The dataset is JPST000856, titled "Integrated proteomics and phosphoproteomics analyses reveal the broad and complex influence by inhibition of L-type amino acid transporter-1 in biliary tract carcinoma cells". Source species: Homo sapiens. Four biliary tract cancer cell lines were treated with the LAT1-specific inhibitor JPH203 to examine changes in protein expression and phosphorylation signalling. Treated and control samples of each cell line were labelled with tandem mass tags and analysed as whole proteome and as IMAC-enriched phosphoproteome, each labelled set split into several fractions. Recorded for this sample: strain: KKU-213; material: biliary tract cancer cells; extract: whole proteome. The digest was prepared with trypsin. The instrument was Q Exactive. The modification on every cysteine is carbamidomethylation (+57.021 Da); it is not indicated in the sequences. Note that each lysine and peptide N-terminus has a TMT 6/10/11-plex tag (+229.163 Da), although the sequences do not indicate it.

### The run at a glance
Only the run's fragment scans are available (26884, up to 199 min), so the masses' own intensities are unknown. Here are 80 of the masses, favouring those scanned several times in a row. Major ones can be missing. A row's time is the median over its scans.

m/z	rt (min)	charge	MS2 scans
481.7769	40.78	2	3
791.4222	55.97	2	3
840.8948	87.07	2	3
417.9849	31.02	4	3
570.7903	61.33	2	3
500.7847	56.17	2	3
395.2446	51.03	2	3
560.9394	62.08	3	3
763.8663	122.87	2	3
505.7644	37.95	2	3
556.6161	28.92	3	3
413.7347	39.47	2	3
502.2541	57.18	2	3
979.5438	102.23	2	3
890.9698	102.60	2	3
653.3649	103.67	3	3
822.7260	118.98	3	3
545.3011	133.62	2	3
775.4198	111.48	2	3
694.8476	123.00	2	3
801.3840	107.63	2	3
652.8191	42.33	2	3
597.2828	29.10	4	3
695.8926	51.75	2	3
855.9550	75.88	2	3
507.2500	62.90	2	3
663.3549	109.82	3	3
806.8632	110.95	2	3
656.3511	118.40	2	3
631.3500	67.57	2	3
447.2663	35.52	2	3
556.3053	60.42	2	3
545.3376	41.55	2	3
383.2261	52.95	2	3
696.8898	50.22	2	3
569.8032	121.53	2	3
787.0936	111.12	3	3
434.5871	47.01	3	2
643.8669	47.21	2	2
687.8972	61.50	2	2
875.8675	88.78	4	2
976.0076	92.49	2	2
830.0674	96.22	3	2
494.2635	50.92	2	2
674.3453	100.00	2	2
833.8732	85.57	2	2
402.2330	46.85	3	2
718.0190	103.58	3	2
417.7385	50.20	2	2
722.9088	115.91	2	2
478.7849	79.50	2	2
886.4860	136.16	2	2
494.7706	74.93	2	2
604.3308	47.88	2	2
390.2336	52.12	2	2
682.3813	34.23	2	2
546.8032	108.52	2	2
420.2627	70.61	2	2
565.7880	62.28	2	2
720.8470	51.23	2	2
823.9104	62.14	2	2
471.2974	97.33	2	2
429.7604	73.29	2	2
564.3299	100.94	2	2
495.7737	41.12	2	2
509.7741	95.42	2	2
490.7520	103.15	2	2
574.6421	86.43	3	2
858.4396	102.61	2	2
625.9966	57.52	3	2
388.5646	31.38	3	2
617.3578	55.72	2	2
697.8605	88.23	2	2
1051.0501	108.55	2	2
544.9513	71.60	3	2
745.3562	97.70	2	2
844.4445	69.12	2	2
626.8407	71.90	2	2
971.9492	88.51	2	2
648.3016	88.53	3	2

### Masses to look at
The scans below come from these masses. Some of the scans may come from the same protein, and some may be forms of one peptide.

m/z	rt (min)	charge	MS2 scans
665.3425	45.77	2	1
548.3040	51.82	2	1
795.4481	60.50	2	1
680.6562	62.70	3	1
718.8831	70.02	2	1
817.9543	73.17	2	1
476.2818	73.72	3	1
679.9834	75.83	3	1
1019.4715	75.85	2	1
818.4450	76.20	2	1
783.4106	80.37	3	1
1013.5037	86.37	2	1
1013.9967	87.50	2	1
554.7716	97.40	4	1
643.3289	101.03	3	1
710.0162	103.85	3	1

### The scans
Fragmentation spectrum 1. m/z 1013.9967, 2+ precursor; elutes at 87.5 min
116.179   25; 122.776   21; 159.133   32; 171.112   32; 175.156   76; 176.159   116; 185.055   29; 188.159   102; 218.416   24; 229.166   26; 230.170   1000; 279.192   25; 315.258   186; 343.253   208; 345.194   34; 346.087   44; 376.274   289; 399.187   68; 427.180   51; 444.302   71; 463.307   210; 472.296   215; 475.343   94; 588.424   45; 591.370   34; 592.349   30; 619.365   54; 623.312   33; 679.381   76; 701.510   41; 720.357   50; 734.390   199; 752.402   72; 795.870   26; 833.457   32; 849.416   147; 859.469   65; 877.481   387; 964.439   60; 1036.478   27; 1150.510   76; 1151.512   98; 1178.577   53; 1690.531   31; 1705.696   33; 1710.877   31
Suggested sequence: IEFDN[Deamidated]DADPTSESK (prob. 99%)
From: Integrin alpha-6 (ITGA6, P23229)
Labelled peaks: 230.170 [cleaved tag]; 315.258 [a(1)]; 343.253 [b(1)]; 346.087 [int(DN[Deamidated]D)]; 376.274 [y(1)]; 444.302 [a(2)]; 463.307 [y(2)]; 472.296 [b(2)]; 591.370 [a(3)]; 592.349 [y(3)]; 619.365 [b(3)]; 679.381 [y(4)]; 734.390 [b(4)]; 849.416 [b(5)]; 859.469 [y(6)-H2O]; 877.481 [y(6)]; 964.439 [b(6)]; 1150.510 [b(8)]; 1151.512 [b(8) isotope]; 1178.577 [y(9)]

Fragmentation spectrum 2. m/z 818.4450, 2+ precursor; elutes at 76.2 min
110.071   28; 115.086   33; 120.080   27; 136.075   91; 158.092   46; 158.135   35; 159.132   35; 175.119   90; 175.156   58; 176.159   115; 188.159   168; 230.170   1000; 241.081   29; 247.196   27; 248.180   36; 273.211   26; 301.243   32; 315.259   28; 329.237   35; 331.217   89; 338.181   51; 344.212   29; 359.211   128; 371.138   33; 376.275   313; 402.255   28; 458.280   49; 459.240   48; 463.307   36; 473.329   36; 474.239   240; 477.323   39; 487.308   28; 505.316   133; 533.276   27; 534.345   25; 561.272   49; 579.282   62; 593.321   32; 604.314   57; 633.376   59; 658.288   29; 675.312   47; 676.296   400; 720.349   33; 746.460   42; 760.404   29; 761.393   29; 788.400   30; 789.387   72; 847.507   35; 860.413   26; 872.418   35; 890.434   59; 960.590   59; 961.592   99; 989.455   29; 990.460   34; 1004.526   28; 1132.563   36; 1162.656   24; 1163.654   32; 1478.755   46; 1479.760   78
Suggested sequence: EDSN[Deamidated]LTLQEK (prob. 99%)
From: Ras GTPase-activating-like protein IQGAP1 (IQGAP1, P46940)
Labelled peaks: 230.170 [cleaved tag]; 331.217 [a(1)]; 359.211 [b(1)]; 376.275 [y(1)]; 474.239 [b(2)]; 487.308 [y(2)-H2O]; 505.316 [y(2)]; 533.276 [a(3)]; 561.272 [b(3)]; 633.376 [y(3)]; 658.288 [b(4)-H2O]; 676.296 [b(4)]; 746.460 [y(4)]; 789.387 [b(5)]; 847.507 [y(5)]; 872.418 [b(6)-H2O]; 890.434 [b(6)]; 960.590 [y(6)]; 1162.656 [y(8)]; 1163.654 [y(8) isotope]

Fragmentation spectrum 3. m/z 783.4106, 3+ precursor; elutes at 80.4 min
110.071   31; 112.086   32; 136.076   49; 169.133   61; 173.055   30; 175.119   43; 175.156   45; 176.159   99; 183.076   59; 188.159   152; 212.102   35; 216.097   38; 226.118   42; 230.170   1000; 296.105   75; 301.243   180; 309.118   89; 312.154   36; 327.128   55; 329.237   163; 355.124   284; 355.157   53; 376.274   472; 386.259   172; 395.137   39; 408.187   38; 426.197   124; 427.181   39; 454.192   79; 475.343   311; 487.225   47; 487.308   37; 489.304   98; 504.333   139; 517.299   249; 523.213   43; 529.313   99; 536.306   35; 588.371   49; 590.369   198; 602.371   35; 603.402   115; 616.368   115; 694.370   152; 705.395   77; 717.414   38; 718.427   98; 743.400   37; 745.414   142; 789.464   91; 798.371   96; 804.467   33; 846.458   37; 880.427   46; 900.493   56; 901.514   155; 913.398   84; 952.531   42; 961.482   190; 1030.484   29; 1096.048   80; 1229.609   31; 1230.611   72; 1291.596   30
Suggested sequence: VGMVETN[Deamidated]SQDRPVDDVK (prob. 99%)
From: Peptidyl-prolyl cis-trans isomerase-like 1 (PPIL1, Q9Y3C6)
Labelled peaks: 112.086 [Imm-R-NH3]; 216.097 [int(SQ)]; 230.170 [cleaved tag]; 301.243 [a(1)]; 312.154 [int(PVD)]; 329.237 [b(1)]; 376.274 [y(1)]; 386.259 [b(2)]; 427.181 [int(PVDD)]; 475.343 [y(2)]; 487.225 [int(SQDR)]; 489.304 [a(3)]; 517.299 [b(3)]; 529.313 [y(7)++]; 588.371 [a(4)]; 590.369 [y(3)]; 616.368 [b(4)]; 694.370 [y(10)++]; 705.395 [y(4)]; 717.414 [a(5)]; 745.414 [b(5)]; 804.467 [y(5)]; 846.458 [b(6)]; 901.514 [y(6)]; 961.482 [b(7)]; 1291.596 [b(10)]

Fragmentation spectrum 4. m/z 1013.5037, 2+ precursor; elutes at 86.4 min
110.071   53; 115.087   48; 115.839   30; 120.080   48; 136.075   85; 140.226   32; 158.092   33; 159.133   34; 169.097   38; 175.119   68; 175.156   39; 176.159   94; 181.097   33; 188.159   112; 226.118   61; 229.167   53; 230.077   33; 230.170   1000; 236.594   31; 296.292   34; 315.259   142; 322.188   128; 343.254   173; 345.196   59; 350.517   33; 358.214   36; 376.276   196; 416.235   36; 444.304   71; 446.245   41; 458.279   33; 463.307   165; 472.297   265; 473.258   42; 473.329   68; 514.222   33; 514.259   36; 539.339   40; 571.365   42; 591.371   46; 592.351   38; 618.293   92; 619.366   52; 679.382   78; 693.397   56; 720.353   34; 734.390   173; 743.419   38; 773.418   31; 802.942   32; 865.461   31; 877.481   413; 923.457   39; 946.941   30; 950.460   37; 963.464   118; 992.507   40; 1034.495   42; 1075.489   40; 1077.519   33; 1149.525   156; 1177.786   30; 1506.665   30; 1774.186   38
Against scan 1, the neutral mass is about 0.99 Da lighter. Shared peaks include scan 1's b(2), b(3), b(4), y(1), y(2), y(3), y(4) and y(6). Moved by the same mass: scan 1's b(6) to 963.464, b(8) to 1149.525.
Suggested sequence: IEFDNDADPTSESK (prob. 99%)
From: Integrin alpha-6 (ITGA6, P23229)
Labelled peaks: 120.080 [Imm-F]; 230.077 [int(DN)]; 230.170 [cleaved tag]; 315.259 [a(1)]; 343.254 [b(1)]; 376.276 [y(1)]; 444.304 [a(2)]; 463.307 [y(2)]; 472.297 [b(2)]; 591.371 [a(3)]; 592.351 [y(3)]; 619.366 [b(3)]; 679.382 [y(4)]; 734.390 [b(4)]; 877.481 [y(6)]; 963.464 [b(6)]; 992.507 [y(7)]; 1034.495 [b(7)]; 1149.525 [b(8)]

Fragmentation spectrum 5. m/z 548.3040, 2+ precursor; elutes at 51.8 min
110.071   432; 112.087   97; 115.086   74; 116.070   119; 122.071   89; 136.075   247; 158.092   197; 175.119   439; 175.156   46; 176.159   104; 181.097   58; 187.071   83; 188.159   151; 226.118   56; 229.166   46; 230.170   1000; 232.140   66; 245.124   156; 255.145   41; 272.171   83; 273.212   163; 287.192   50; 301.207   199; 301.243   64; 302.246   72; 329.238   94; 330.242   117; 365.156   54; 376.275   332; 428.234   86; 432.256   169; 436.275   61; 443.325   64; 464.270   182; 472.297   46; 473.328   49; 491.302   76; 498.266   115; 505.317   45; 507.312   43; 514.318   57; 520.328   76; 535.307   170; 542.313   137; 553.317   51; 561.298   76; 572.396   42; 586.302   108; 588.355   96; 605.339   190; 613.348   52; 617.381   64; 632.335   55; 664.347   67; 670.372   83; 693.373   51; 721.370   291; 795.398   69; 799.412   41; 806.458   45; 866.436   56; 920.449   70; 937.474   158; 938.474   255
Suggested sequence: AYAQ[Deamidated]GISR (prob. 99%)
From: Citrate synthase, mitochondrial (CS, O75390)
Labelled peaks: 112.087 [Imm-R-NH3]; 136.075 [Imm-Y]; 158.092 [y(1)-NH3]; 175.119 [y(1)]; 230.170 [cleaved tag]; 245.124 [y(2)-NH3]; 273.212 [a(1)]; 301.207 [b(1)]; 432.256 [y(4)]; 436.275 [a(2)]; 464.270 [b(2)]; 507.312 [a(3)]; 535.307 [b(3)]; 561.298 [y(5)]; 632.335 [y(6)]; 664.347 [b(4)]; 693.373 [a(5)]; 721.370 [b(5)]; 795.398 [y(7)]

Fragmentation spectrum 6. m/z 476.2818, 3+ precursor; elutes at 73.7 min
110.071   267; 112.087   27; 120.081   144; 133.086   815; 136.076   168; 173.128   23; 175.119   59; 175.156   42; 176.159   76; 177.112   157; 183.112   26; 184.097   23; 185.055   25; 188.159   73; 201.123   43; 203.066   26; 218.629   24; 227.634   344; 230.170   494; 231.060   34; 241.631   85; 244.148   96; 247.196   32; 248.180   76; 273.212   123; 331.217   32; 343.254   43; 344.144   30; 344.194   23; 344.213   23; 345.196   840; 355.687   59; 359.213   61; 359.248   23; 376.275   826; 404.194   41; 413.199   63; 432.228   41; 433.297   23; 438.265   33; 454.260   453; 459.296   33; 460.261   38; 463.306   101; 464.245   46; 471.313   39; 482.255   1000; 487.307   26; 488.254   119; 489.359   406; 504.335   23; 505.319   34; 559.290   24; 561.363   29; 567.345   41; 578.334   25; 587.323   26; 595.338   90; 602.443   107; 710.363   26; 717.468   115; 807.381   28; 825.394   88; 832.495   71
Suggested sequence: DHIN[Deamidated]DIIK (prob. 99%)
From: Ras GTPase-activating-like protein IQGAP1 (IQGAP1, P46940)
Labelled peaks: 110.071 [Imm-H]; 203.066 [int(N[Deamidated]D-CO)]; 230.170 [cleaved tag]; 231.060 [int(N[Deamidated]D)]; 241.631 [b(2)++]; 344.144 [int(IN[Deamidated]D)]; 345.196 [b(1)]; 355.687 [b(4)++]; 359.248 [y(1)-NH3]; 376.275 [y(1)]; 404.194 [b(5)-H2O++]; 413.199 [b(5)++]; 454.260 [a(2)]; 464.245 [b(2)-H2O]; 482.255 [b(2)]; 489.359 [y(2)]; 567.345 [a(3)]; 595.338 [b(3)]; 602.443 [y(3)]; 710.363 [b(4)]; 717.468 [y(4)]; 807.381 [b(5)-H2O]; 825.394 [b(5)]; 832.495 [y(5)]

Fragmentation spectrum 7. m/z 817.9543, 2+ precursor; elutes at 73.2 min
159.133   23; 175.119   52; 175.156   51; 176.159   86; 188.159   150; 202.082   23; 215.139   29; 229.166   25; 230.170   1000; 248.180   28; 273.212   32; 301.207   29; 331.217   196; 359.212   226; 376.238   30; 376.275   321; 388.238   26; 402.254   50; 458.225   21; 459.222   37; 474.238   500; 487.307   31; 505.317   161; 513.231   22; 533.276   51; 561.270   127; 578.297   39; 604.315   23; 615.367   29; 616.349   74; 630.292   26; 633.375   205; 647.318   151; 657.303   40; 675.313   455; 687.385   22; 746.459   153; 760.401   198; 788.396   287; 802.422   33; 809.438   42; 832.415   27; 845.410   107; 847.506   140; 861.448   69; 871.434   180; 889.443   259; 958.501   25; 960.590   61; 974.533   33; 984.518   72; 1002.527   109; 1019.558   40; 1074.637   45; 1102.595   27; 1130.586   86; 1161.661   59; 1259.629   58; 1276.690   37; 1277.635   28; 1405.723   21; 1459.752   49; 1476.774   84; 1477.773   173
Against scan 2, this peptide measures about 0.98 Da lighter. Shared peaks include that scan's b(2), b(3), y(1), y(2), y(3), y(4), y(5) and y(6). Moved by the same mass: that scan's b(4) to 675.313, b(5) to 788.396, b(6) to 889.443, y(8) to 1161.661.
Suggested sequence: EDSNLTLQEK (prob. 99%)
From: Ras GTPase-activating-like protein IQGAP1 (IQGAP1, P46940)
Labelled peaks: 202.082 [int(SN)]; 215.139 [int(LT)]; 230.170 [cleaved tag]; 331.217 [a(1)]; 359.212 [b(1)]; 376.275 [y(1)]; 474.238 [b(2)]; 487.307 [y(2)-H2O]; 505.317 [y(2)]; 533.276 [a(3)]; 561.270 [b(3)]; 615.367 [y(3)-H2O]; 616.349 [y(3)-NH3]; 633.375 [y(3)]; 647.318 [a(4)]; 657.303 [b(4)-H2O]; 675.313 [b(4)]; 746.459 [y(4)]; 760.401 [a(5)]; 788.396 [b(5)]; 809.438 [precursor-NH3++]; 847.506 [y(5)]; 861.448 [a(6)]; 871.434 [b(6)-H2O]; 889.443 [b(6)]; 960.590 [y(6)]; 974.533 [a(7)]; 984.518 [b(7)-H2O]; 1002.527 [b(7)]; 1074.637 [y(7)]; 1102.595 [a(8)]; 1130.586 [b(8)]; 1161.661 [y(8)]; 1259.629 [b(9)]; 1276.690 [y(9)]

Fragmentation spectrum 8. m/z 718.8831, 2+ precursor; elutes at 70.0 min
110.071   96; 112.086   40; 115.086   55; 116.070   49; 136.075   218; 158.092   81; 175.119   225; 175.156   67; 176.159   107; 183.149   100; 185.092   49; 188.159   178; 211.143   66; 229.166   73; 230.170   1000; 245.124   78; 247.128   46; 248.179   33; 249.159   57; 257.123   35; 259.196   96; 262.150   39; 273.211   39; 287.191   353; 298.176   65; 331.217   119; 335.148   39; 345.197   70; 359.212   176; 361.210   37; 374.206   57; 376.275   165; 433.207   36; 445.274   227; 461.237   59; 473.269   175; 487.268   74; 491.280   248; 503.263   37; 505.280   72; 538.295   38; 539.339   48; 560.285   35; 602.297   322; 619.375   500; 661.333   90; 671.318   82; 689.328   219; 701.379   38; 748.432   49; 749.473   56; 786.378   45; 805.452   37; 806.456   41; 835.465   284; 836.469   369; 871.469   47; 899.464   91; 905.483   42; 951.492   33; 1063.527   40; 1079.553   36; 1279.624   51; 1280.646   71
Suggested sequence: EQN[Deamidated]SPIYISR (prob. 99%)
From: Protein lin-7 homolog C (LIN7C, Q9NUP9) (or a close relative)
Labelled peaks: 112.086 [Imm-R-NH3]; 136.075 [Imm-Y]; 158.092 [y(1)-NH3]; 175.119 [y(1)]; 230.170 [cleaved tag]; 245.124 [y(2)-NH3]; 262.150 [y(2)]; 298.176 [int(SPI)]; 331.217 [a(1)]; 359.212 [b(1)]; 374.206 [int(PIY)]; 461.237 [int(SPIY)]; 487.268 [b(2)]; 538.295 [y(4)]; 602.297 [b(3)]; 661.333 [a(4)]; 671.318 [b(4)-H2O]; 689.328 [b(4)]; 748.432 [y(6)]; 786.378 [b(5)]; 835.465 [y(7)]; 871.469 [a(6)]; 899.464 [b(6)]

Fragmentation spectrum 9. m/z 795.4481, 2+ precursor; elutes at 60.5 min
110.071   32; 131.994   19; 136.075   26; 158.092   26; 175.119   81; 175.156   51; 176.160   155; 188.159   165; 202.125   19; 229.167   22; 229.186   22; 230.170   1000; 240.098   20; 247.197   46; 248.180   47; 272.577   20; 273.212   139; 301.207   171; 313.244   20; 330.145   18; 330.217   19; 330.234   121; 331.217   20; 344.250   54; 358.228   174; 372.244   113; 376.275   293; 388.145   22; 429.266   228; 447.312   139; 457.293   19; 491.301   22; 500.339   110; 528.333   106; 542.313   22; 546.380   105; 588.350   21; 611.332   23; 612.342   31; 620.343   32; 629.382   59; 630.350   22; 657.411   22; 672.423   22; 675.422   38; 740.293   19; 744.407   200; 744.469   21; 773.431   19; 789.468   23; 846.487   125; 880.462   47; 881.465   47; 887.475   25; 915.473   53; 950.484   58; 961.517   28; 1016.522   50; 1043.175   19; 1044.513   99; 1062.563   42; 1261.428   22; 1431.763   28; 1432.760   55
Suggested sequence: AAGVTDGNEVAK (prob. 99%)
From: Adenosine 5'-monophosphoramidase HINT2 (HINT2, Q9BX68)
Labelled peaks: 230.170 [cleaved tag]; 273.212 [a(1)]; 301.207 [b(1)]; 344.250 [a(2)]; 372.244 [b(2)]; 376.275 [y(1)]; 388.145 [int(TDGN)]; 429.266 [b(3)]; 447.312 [y(2)]; 500.339 [a(4)]; 528.333 [b(4)]; 546.380 [y(3)]; 629.382 [b(5)]; 657.411 [y(4)-H2O]; 675.422 [y(4)]; 744.407 [b(6)]; 789.468 [y(5)]; 846.487 [y(6)]; 887.475 [a(8)]; 915.473 [b(8)]; 961.517 [y(7)]; 1016.522 [a(9)]; 1044.513 [b(9)]; 1062.563 [y(8)]

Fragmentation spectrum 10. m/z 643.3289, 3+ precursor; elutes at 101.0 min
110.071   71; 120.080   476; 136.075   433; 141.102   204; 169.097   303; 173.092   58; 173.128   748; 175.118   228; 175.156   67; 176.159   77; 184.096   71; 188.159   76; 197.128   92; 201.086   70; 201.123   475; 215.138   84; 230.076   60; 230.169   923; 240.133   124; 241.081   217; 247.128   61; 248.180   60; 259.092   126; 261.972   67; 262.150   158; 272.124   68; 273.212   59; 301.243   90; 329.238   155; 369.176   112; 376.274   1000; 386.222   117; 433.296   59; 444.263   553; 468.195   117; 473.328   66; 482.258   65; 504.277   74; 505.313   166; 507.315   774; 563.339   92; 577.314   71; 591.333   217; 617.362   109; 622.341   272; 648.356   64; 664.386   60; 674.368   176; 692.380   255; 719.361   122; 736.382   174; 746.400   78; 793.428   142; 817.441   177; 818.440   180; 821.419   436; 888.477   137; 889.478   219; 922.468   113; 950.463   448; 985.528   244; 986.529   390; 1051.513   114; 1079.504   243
Suggested sequence: VDFTEEEINN[Deamidated]MK (prob. 99%)
From: Ras GTPase-activating-like protein IQGAP1 (IQGAP1, P46940)
Labelled peaks: 120.080 [Imm-F]; 230.076 [int(NN[Deamidated])]; 230.169 [cleaved tag]; 241.081 [int(EE-H2O)]; 259.092 [int(EE)]; 301.243 [a(1)]; 329.238 [b(1)]; 376.274 [y(1)]; 444.263 [b(2)]; 507.315 [y(2)]; 563.339 [a(3)]; 591.333 [b(3)]; 622.341 [y(3)]; 664.386 [a(4)]; 674.368 [b(4)-H2O]; 692.380 [b(4)]; 719.361 [y(4)-NH3]; 736.382 [y(4)]; 793.428 [a(5)]; 821.419 [b(5)]; 922.468 [a(6)]; 950.463 [b(6)]; 1051.513 [a(7)]; 1079.504 [b(7)]

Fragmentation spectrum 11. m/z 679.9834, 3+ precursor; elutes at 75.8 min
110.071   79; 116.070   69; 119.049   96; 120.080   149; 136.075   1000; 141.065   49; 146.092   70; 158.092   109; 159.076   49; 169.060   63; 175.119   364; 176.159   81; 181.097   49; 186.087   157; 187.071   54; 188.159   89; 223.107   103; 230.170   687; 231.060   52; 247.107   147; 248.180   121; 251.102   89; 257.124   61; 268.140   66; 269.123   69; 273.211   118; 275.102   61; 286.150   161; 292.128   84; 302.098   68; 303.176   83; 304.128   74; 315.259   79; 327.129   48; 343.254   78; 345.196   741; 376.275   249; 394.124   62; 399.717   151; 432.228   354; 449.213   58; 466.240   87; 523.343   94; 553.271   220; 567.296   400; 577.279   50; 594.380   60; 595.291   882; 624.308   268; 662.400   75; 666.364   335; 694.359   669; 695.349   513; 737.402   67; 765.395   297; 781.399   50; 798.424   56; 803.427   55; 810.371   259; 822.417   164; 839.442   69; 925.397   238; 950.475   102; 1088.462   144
Suggested sequence: N[Deamidated]SYVAGQYDDAASYQR (prob. 99%)
From: Glucose-6-phosphate 1-dehydrogenase (G6PD, P11413)
Labelled peaks: 136.075 [Imm-Y]; 141.065 [int(AS-H2O)]; 158.092 [y(1)-NH3]; 159.076 [int(AS)]; 175.119 [y(1)]; 186.087 [int(GQ)]; 187.071 [int(DA)]; 223.107 [int(SY-CO)]; 230.170 [cleaved tag]; 231.060 [int(DD)]; 251.102 [int(SY)]; 257.124 [int(AGQ)]; 286.150 [y(2)-NH3]; 292.128 [int(QY)]; 302.098 [int(DDA)]; 303.176 [y(2)]; 345.196 [b(1)]; 394.124 [int(YDD)]; 432.228 [b(2)]; 449.213 [y(3)-NH3]; 466.240 [y(3)]; 553.271 [y(4)]; 567.296 [a(3)]; 577.279 [b(3)-H2O]; 595.291 [b(3)]; 624.308 [y(5)]; 666.364 [a(4)]; 694.359 [b(4)]; 695.349 [y(6)]; 737.402 [a(5)]; 765.395 [b(5)]; 810.371 [y(7)]; 822.417 [b(6)]; 925.397 [y(8)]; 950.475 [b(7)]; 1088.462 [y(9)]

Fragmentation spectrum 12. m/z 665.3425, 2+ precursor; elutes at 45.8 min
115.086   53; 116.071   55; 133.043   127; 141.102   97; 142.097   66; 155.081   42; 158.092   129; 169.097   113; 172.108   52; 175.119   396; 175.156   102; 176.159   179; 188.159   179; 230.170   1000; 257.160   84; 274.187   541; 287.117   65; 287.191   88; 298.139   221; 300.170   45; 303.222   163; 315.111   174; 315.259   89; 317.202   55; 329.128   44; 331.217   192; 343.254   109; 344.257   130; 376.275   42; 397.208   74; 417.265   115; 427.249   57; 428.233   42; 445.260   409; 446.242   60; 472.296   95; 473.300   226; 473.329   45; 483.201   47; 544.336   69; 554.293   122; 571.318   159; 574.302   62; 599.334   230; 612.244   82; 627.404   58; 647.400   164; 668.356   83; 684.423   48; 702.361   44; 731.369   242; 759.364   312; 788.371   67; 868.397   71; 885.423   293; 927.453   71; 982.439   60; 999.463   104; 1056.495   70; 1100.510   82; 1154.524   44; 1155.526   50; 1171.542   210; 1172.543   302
Suggested sequence: TNPGCPAEVR (prob. 99%)
From: RNA polymerase-associated protein CTR9 homolog (CTR9, Q6PD62)
Labelled peaks: 133.043 [Imm-C(cam)]; 141.102 [int(PA-CO)]; 155.081 [int(PG)]; 158.092 [y(1)-NH3]; 169.097 [int(PA)]; 175.119 [y(1)]; 230.170 [cleaved tag]; 257.160 [y(2)-NH3]; 274.187 [y(2)]; 298.139 [int(PAE)]; 303.222 [a(1)]; 315.111 [int(PGC)]; 329.128 [int(CPA)]; 331.217 [b(1)]; 397.208 [int(PAEV)]; 417.265 [a(2)]; 427.249 [b(2)-H2O]; 428.233 [b(2)-NH3]; 445.260 [b(2)]; 483.201 [int(PGCPA)]; 554.293 [y(5)-NH3]; 571.318 [y(5)]; 599.334 [b(4)]; 612.244 [int(PGCPAE)]; 731.369 [a(5)]; 759.364 [b(5)]; 788.371 [y(7)]; 868.397 [y(8)-NH3]; 885.423 [y(8)]; 927.453 [b(7)]; 982.439 [y(9)-NH3]; 999.463 [y(9)]; 1056.495 [b(8)]
Looks chimeric with: SEAGAGPGPK (2+, m/z 664.88): 376.275 [y(1)]; 446.242 [b(2)]; 473.329 [y(2)]; 574.302 [b(4)]; 627.404 [y(4)]; 684.423 [y(5)]; 702.361 [b(6)]

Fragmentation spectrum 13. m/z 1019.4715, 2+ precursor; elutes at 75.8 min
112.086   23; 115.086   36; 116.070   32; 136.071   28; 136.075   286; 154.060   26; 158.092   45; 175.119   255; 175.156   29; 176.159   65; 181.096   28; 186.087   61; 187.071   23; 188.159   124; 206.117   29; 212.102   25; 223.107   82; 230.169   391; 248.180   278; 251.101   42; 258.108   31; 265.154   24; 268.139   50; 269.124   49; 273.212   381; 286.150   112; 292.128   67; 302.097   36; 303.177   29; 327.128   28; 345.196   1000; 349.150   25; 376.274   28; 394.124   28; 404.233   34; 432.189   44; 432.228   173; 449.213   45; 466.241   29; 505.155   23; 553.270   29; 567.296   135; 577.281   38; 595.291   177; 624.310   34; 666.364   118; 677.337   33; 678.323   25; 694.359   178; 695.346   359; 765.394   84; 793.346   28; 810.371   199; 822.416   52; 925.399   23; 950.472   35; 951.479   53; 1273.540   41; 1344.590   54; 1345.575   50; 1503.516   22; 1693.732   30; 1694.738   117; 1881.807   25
Same neutral mass as scan 11, in a different charge state and at about the same time. The peaks in common include scan 11's y(1), y(2), y(3), y(4), y(5), y(6), y(7) and y(8).
Suggested sequence: N[Deamidated]SYVAGQYDDAASYQR (prob. 99%)
From: Glucose-6-phosphate 1-dehydrogenase (G6PD, P11413)
Labelled peaks: 112.086 [Imm-R-NH3]; 136.075 [Imm-Y]; 158.092 [y(1)-NH3]; 175.119 [y(1)]; 186.087 [int(GQ)]; 187.071 [int(DA)]; 223.107 [int(SY-CO)]; 230.169 [cleaved tag]; 251.101 [int(SY)]; 258.108 [int(DAA)]; 286.150 [y(2)-NH3]; 292.128 [int(QY)]; 302.097 [int(DDA)]; 303.177 [y(2)]; 345.196 [b(1)]; 349.150 [int(GQY)]; 394.124 [int(YDD)]; 404.233 [a(2)]; 432.228 [b(2)]; 449.213 [y(3)-NH3]; 466.241 [y(3)]; 553.270 [y(4)]; 567.296 [a(3)]; 577.281 [b(3)-H2O]; 595.291 [b(3)]; 624.310 [y(5)]; 666.364 [a(4)]; 677.337 [b(4)-NH3]; 678.323 [y(6)-NH3]; 694.359 [b(4)]; 695.346 [y(6)]; 765.394 [b(5)]; 793.346 [y(7)-NH3]; 810.371 [y(7)]; 822.416 [b(6)]; 925.399 [y(8)]; 950.472 [b(7)]; 1273.540 [y(11)]; 1693.732 [y(15)]

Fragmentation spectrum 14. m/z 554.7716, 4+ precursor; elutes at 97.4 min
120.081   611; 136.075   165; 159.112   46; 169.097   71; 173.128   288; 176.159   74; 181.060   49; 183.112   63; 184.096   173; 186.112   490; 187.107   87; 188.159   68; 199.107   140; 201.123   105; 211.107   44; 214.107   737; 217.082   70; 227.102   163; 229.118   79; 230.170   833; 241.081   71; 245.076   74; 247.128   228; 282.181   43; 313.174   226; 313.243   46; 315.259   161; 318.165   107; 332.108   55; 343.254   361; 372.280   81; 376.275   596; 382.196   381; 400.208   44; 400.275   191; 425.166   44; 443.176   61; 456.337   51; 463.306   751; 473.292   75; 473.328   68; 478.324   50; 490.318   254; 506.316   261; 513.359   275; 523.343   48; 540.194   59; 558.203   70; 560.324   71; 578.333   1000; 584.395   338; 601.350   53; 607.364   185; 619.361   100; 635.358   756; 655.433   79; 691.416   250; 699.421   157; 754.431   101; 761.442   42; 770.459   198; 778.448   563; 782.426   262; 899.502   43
Suggested sequence: IYEFPETDDEEENK (prob. 99%)
From: Septin-7 (SEPTIN7, Q16181)
Labelled peaks: 120.081 [Imm-F]; 136.075 [Imm-Y]; 230.170 [cleaved tag]; 315.259 [a(1)]; 332.108 [int(TDD)]; 343.254 [b(1)]; 376.275 [y(1)]; 443.176 [int(PETD)]; 473.292 [y(2)-NH3]; 478.324 [a(2)]; 490.318 [y(2)]; 506.316 [b(2)]; 558.203 [int(PETDD)]; 601.350 [y(3)-H2O]; 607.364 [a(3)]; 619.361 [y(3)]; 635.358 [b(3)]; 754.431 [a(4)]; 782.426 [b(4)]

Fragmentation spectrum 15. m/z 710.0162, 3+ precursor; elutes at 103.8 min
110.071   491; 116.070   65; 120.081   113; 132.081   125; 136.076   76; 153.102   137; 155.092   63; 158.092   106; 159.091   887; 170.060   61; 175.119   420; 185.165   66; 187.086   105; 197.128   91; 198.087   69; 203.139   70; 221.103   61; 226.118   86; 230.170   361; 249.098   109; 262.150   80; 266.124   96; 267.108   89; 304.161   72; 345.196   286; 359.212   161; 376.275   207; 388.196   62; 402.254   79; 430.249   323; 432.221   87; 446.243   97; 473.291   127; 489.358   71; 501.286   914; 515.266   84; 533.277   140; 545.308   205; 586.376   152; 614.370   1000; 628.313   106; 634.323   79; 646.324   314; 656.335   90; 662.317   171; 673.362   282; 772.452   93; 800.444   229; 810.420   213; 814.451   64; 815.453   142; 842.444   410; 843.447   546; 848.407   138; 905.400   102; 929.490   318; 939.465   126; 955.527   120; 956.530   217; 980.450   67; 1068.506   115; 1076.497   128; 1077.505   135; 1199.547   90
Suggested sequence: EAALWEMEEHQLQER (prob. 99%)
From: Serine/threonine-protein kinase 10 (STK10, O94804)
Labelled peaks: 110.071 [Imm-H]; 158.092 [y(1)-NH3]; 159.091 [Imm-W]; 175.119 [y(1)]; 230.170 [cleaved tag]; 249.098 [int(EH-H2O)]; 266.124 [int(HQ)]; 267.108 [int(EH)]; 304.161 [y(2)]; 359.212 [b(1)]; 402.254 [a(2)]; 430.249 [b(2)]; 432.221 [y(3)]; 473.291 [a(3)]; 501.286 [b(3)]; 545.308 [y(4)]; 586.376 [a(4)]; 614.370 [b(4)]; 656.335 [y(5)-NH3]; 673.362 [y(5)]; 772.452 [a(5)]; 800.444 [b(5)]; 810.420 [y(6)]; 929.490 [b(6)]; 939.465 [y(7)]; 1068.506 [y(8)]; 1199.547 [y(9)]

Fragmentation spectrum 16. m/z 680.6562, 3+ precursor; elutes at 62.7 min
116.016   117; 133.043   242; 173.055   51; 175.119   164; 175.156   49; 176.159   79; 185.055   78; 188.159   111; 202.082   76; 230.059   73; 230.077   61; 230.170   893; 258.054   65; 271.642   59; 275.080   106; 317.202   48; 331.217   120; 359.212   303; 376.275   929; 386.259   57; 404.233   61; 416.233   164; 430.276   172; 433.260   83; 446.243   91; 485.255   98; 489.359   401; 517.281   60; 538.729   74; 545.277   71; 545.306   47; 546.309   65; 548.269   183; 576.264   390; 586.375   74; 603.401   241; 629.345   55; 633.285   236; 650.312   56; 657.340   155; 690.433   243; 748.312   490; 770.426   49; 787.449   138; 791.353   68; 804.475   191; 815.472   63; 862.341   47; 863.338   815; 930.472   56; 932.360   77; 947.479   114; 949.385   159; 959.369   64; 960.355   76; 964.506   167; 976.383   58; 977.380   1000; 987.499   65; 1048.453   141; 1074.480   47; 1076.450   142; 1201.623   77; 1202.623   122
Suggested sequence: EGCGDDNVCNSNLK (prob. 99%)
From: Integrin alpha-6 (ITGA6, P23229)
Labelled peaks: 133.043 [Imm-C(cam)]; 173.055 [int(GD)]; 202.082 [int(NS)]; 230.077 [int(DN)]; 230.170 [cleaved tag]; 275.080 [int(CN)]; 331.217 [a(1)]; 359.212 [b(1)]; 376.275 [y(1)]; 416.233 [b(2)]; 489.359 [y(2)]; 548.269 [a(3)]; 576.264 [b(3)]; 586.375 [y(3)-NH3]; 603.401 [y(3)]; 633.285 [b(4)]; 690.433 [y(4)]; 748.312 [b(5)]; 787.449 [y(5)-NH3]; 804.475 [y(5)]; 863.338 [b(6)]; 947.479 [y(6)-NH3]; 949.385 [a(7)]; 959.369 [b(7)-H2O]; 960.355 [b(7)-NH3]; 964.506 [y(6)]; 977.380 [b(7)]; 1048.453 [a(8)]; 1076.450 [b(8)]

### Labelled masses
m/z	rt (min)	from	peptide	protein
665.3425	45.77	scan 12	TNPGCPAEVR	CTR9
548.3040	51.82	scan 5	AYAQ[Deamidated]GISR	CS
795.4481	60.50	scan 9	AAGVTDGNEVAK	HINT2
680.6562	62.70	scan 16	EGCGDDNVCNSNLK	ITGA6
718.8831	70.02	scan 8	EQN[Deamidated]SPIYISR	LIN7C (or a close relative)
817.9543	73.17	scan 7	EDSNLTLQEK	IQGAP1
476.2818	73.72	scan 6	DHIN[Deamidated]DIIK	IQGAP1
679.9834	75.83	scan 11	N[Deamidated]SYVAGQYDDAASYQR	G6PD
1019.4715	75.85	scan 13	N[Deamidated]SYVAGQYDDAASYQR	G6PD
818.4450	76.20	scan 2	EDSN[Deamidated]LTLQEK	IQGAP1
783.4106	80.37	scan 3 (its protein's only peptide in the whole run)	VGMVETN[Deamidated]SQDRPVDDVK	PPIL1 (rests on one peptide)
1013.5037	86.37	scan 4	IEFDNDADPTSESK	ITGA6
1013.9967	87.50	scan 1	IEFDN[Deamidated]DADPTSESK	ITGA6
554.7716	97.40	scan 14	IYEFPETDDEEENK	SEPTIN7
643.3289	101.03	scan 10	VDFTEEEINN[Deamidated]MK	IQGAP1
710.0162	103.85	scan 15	EAALWEMEEHQLQER	STK10

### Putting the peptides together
- Scans 1, 4 and 16: 2 peptides of Integrin alpha-6 (ITGA6, P23229). These scans cover residues 97-110 and 663-676 of its 1130 residues.
- Scans 2, 6, 7 and 10: 3 peptides of Ras GTPase-activating-like protein IQGAP1 (IQGAP1, P46940). These scans cover residues 175-186, 834-841 and 1446-1455 of its 1657 residues.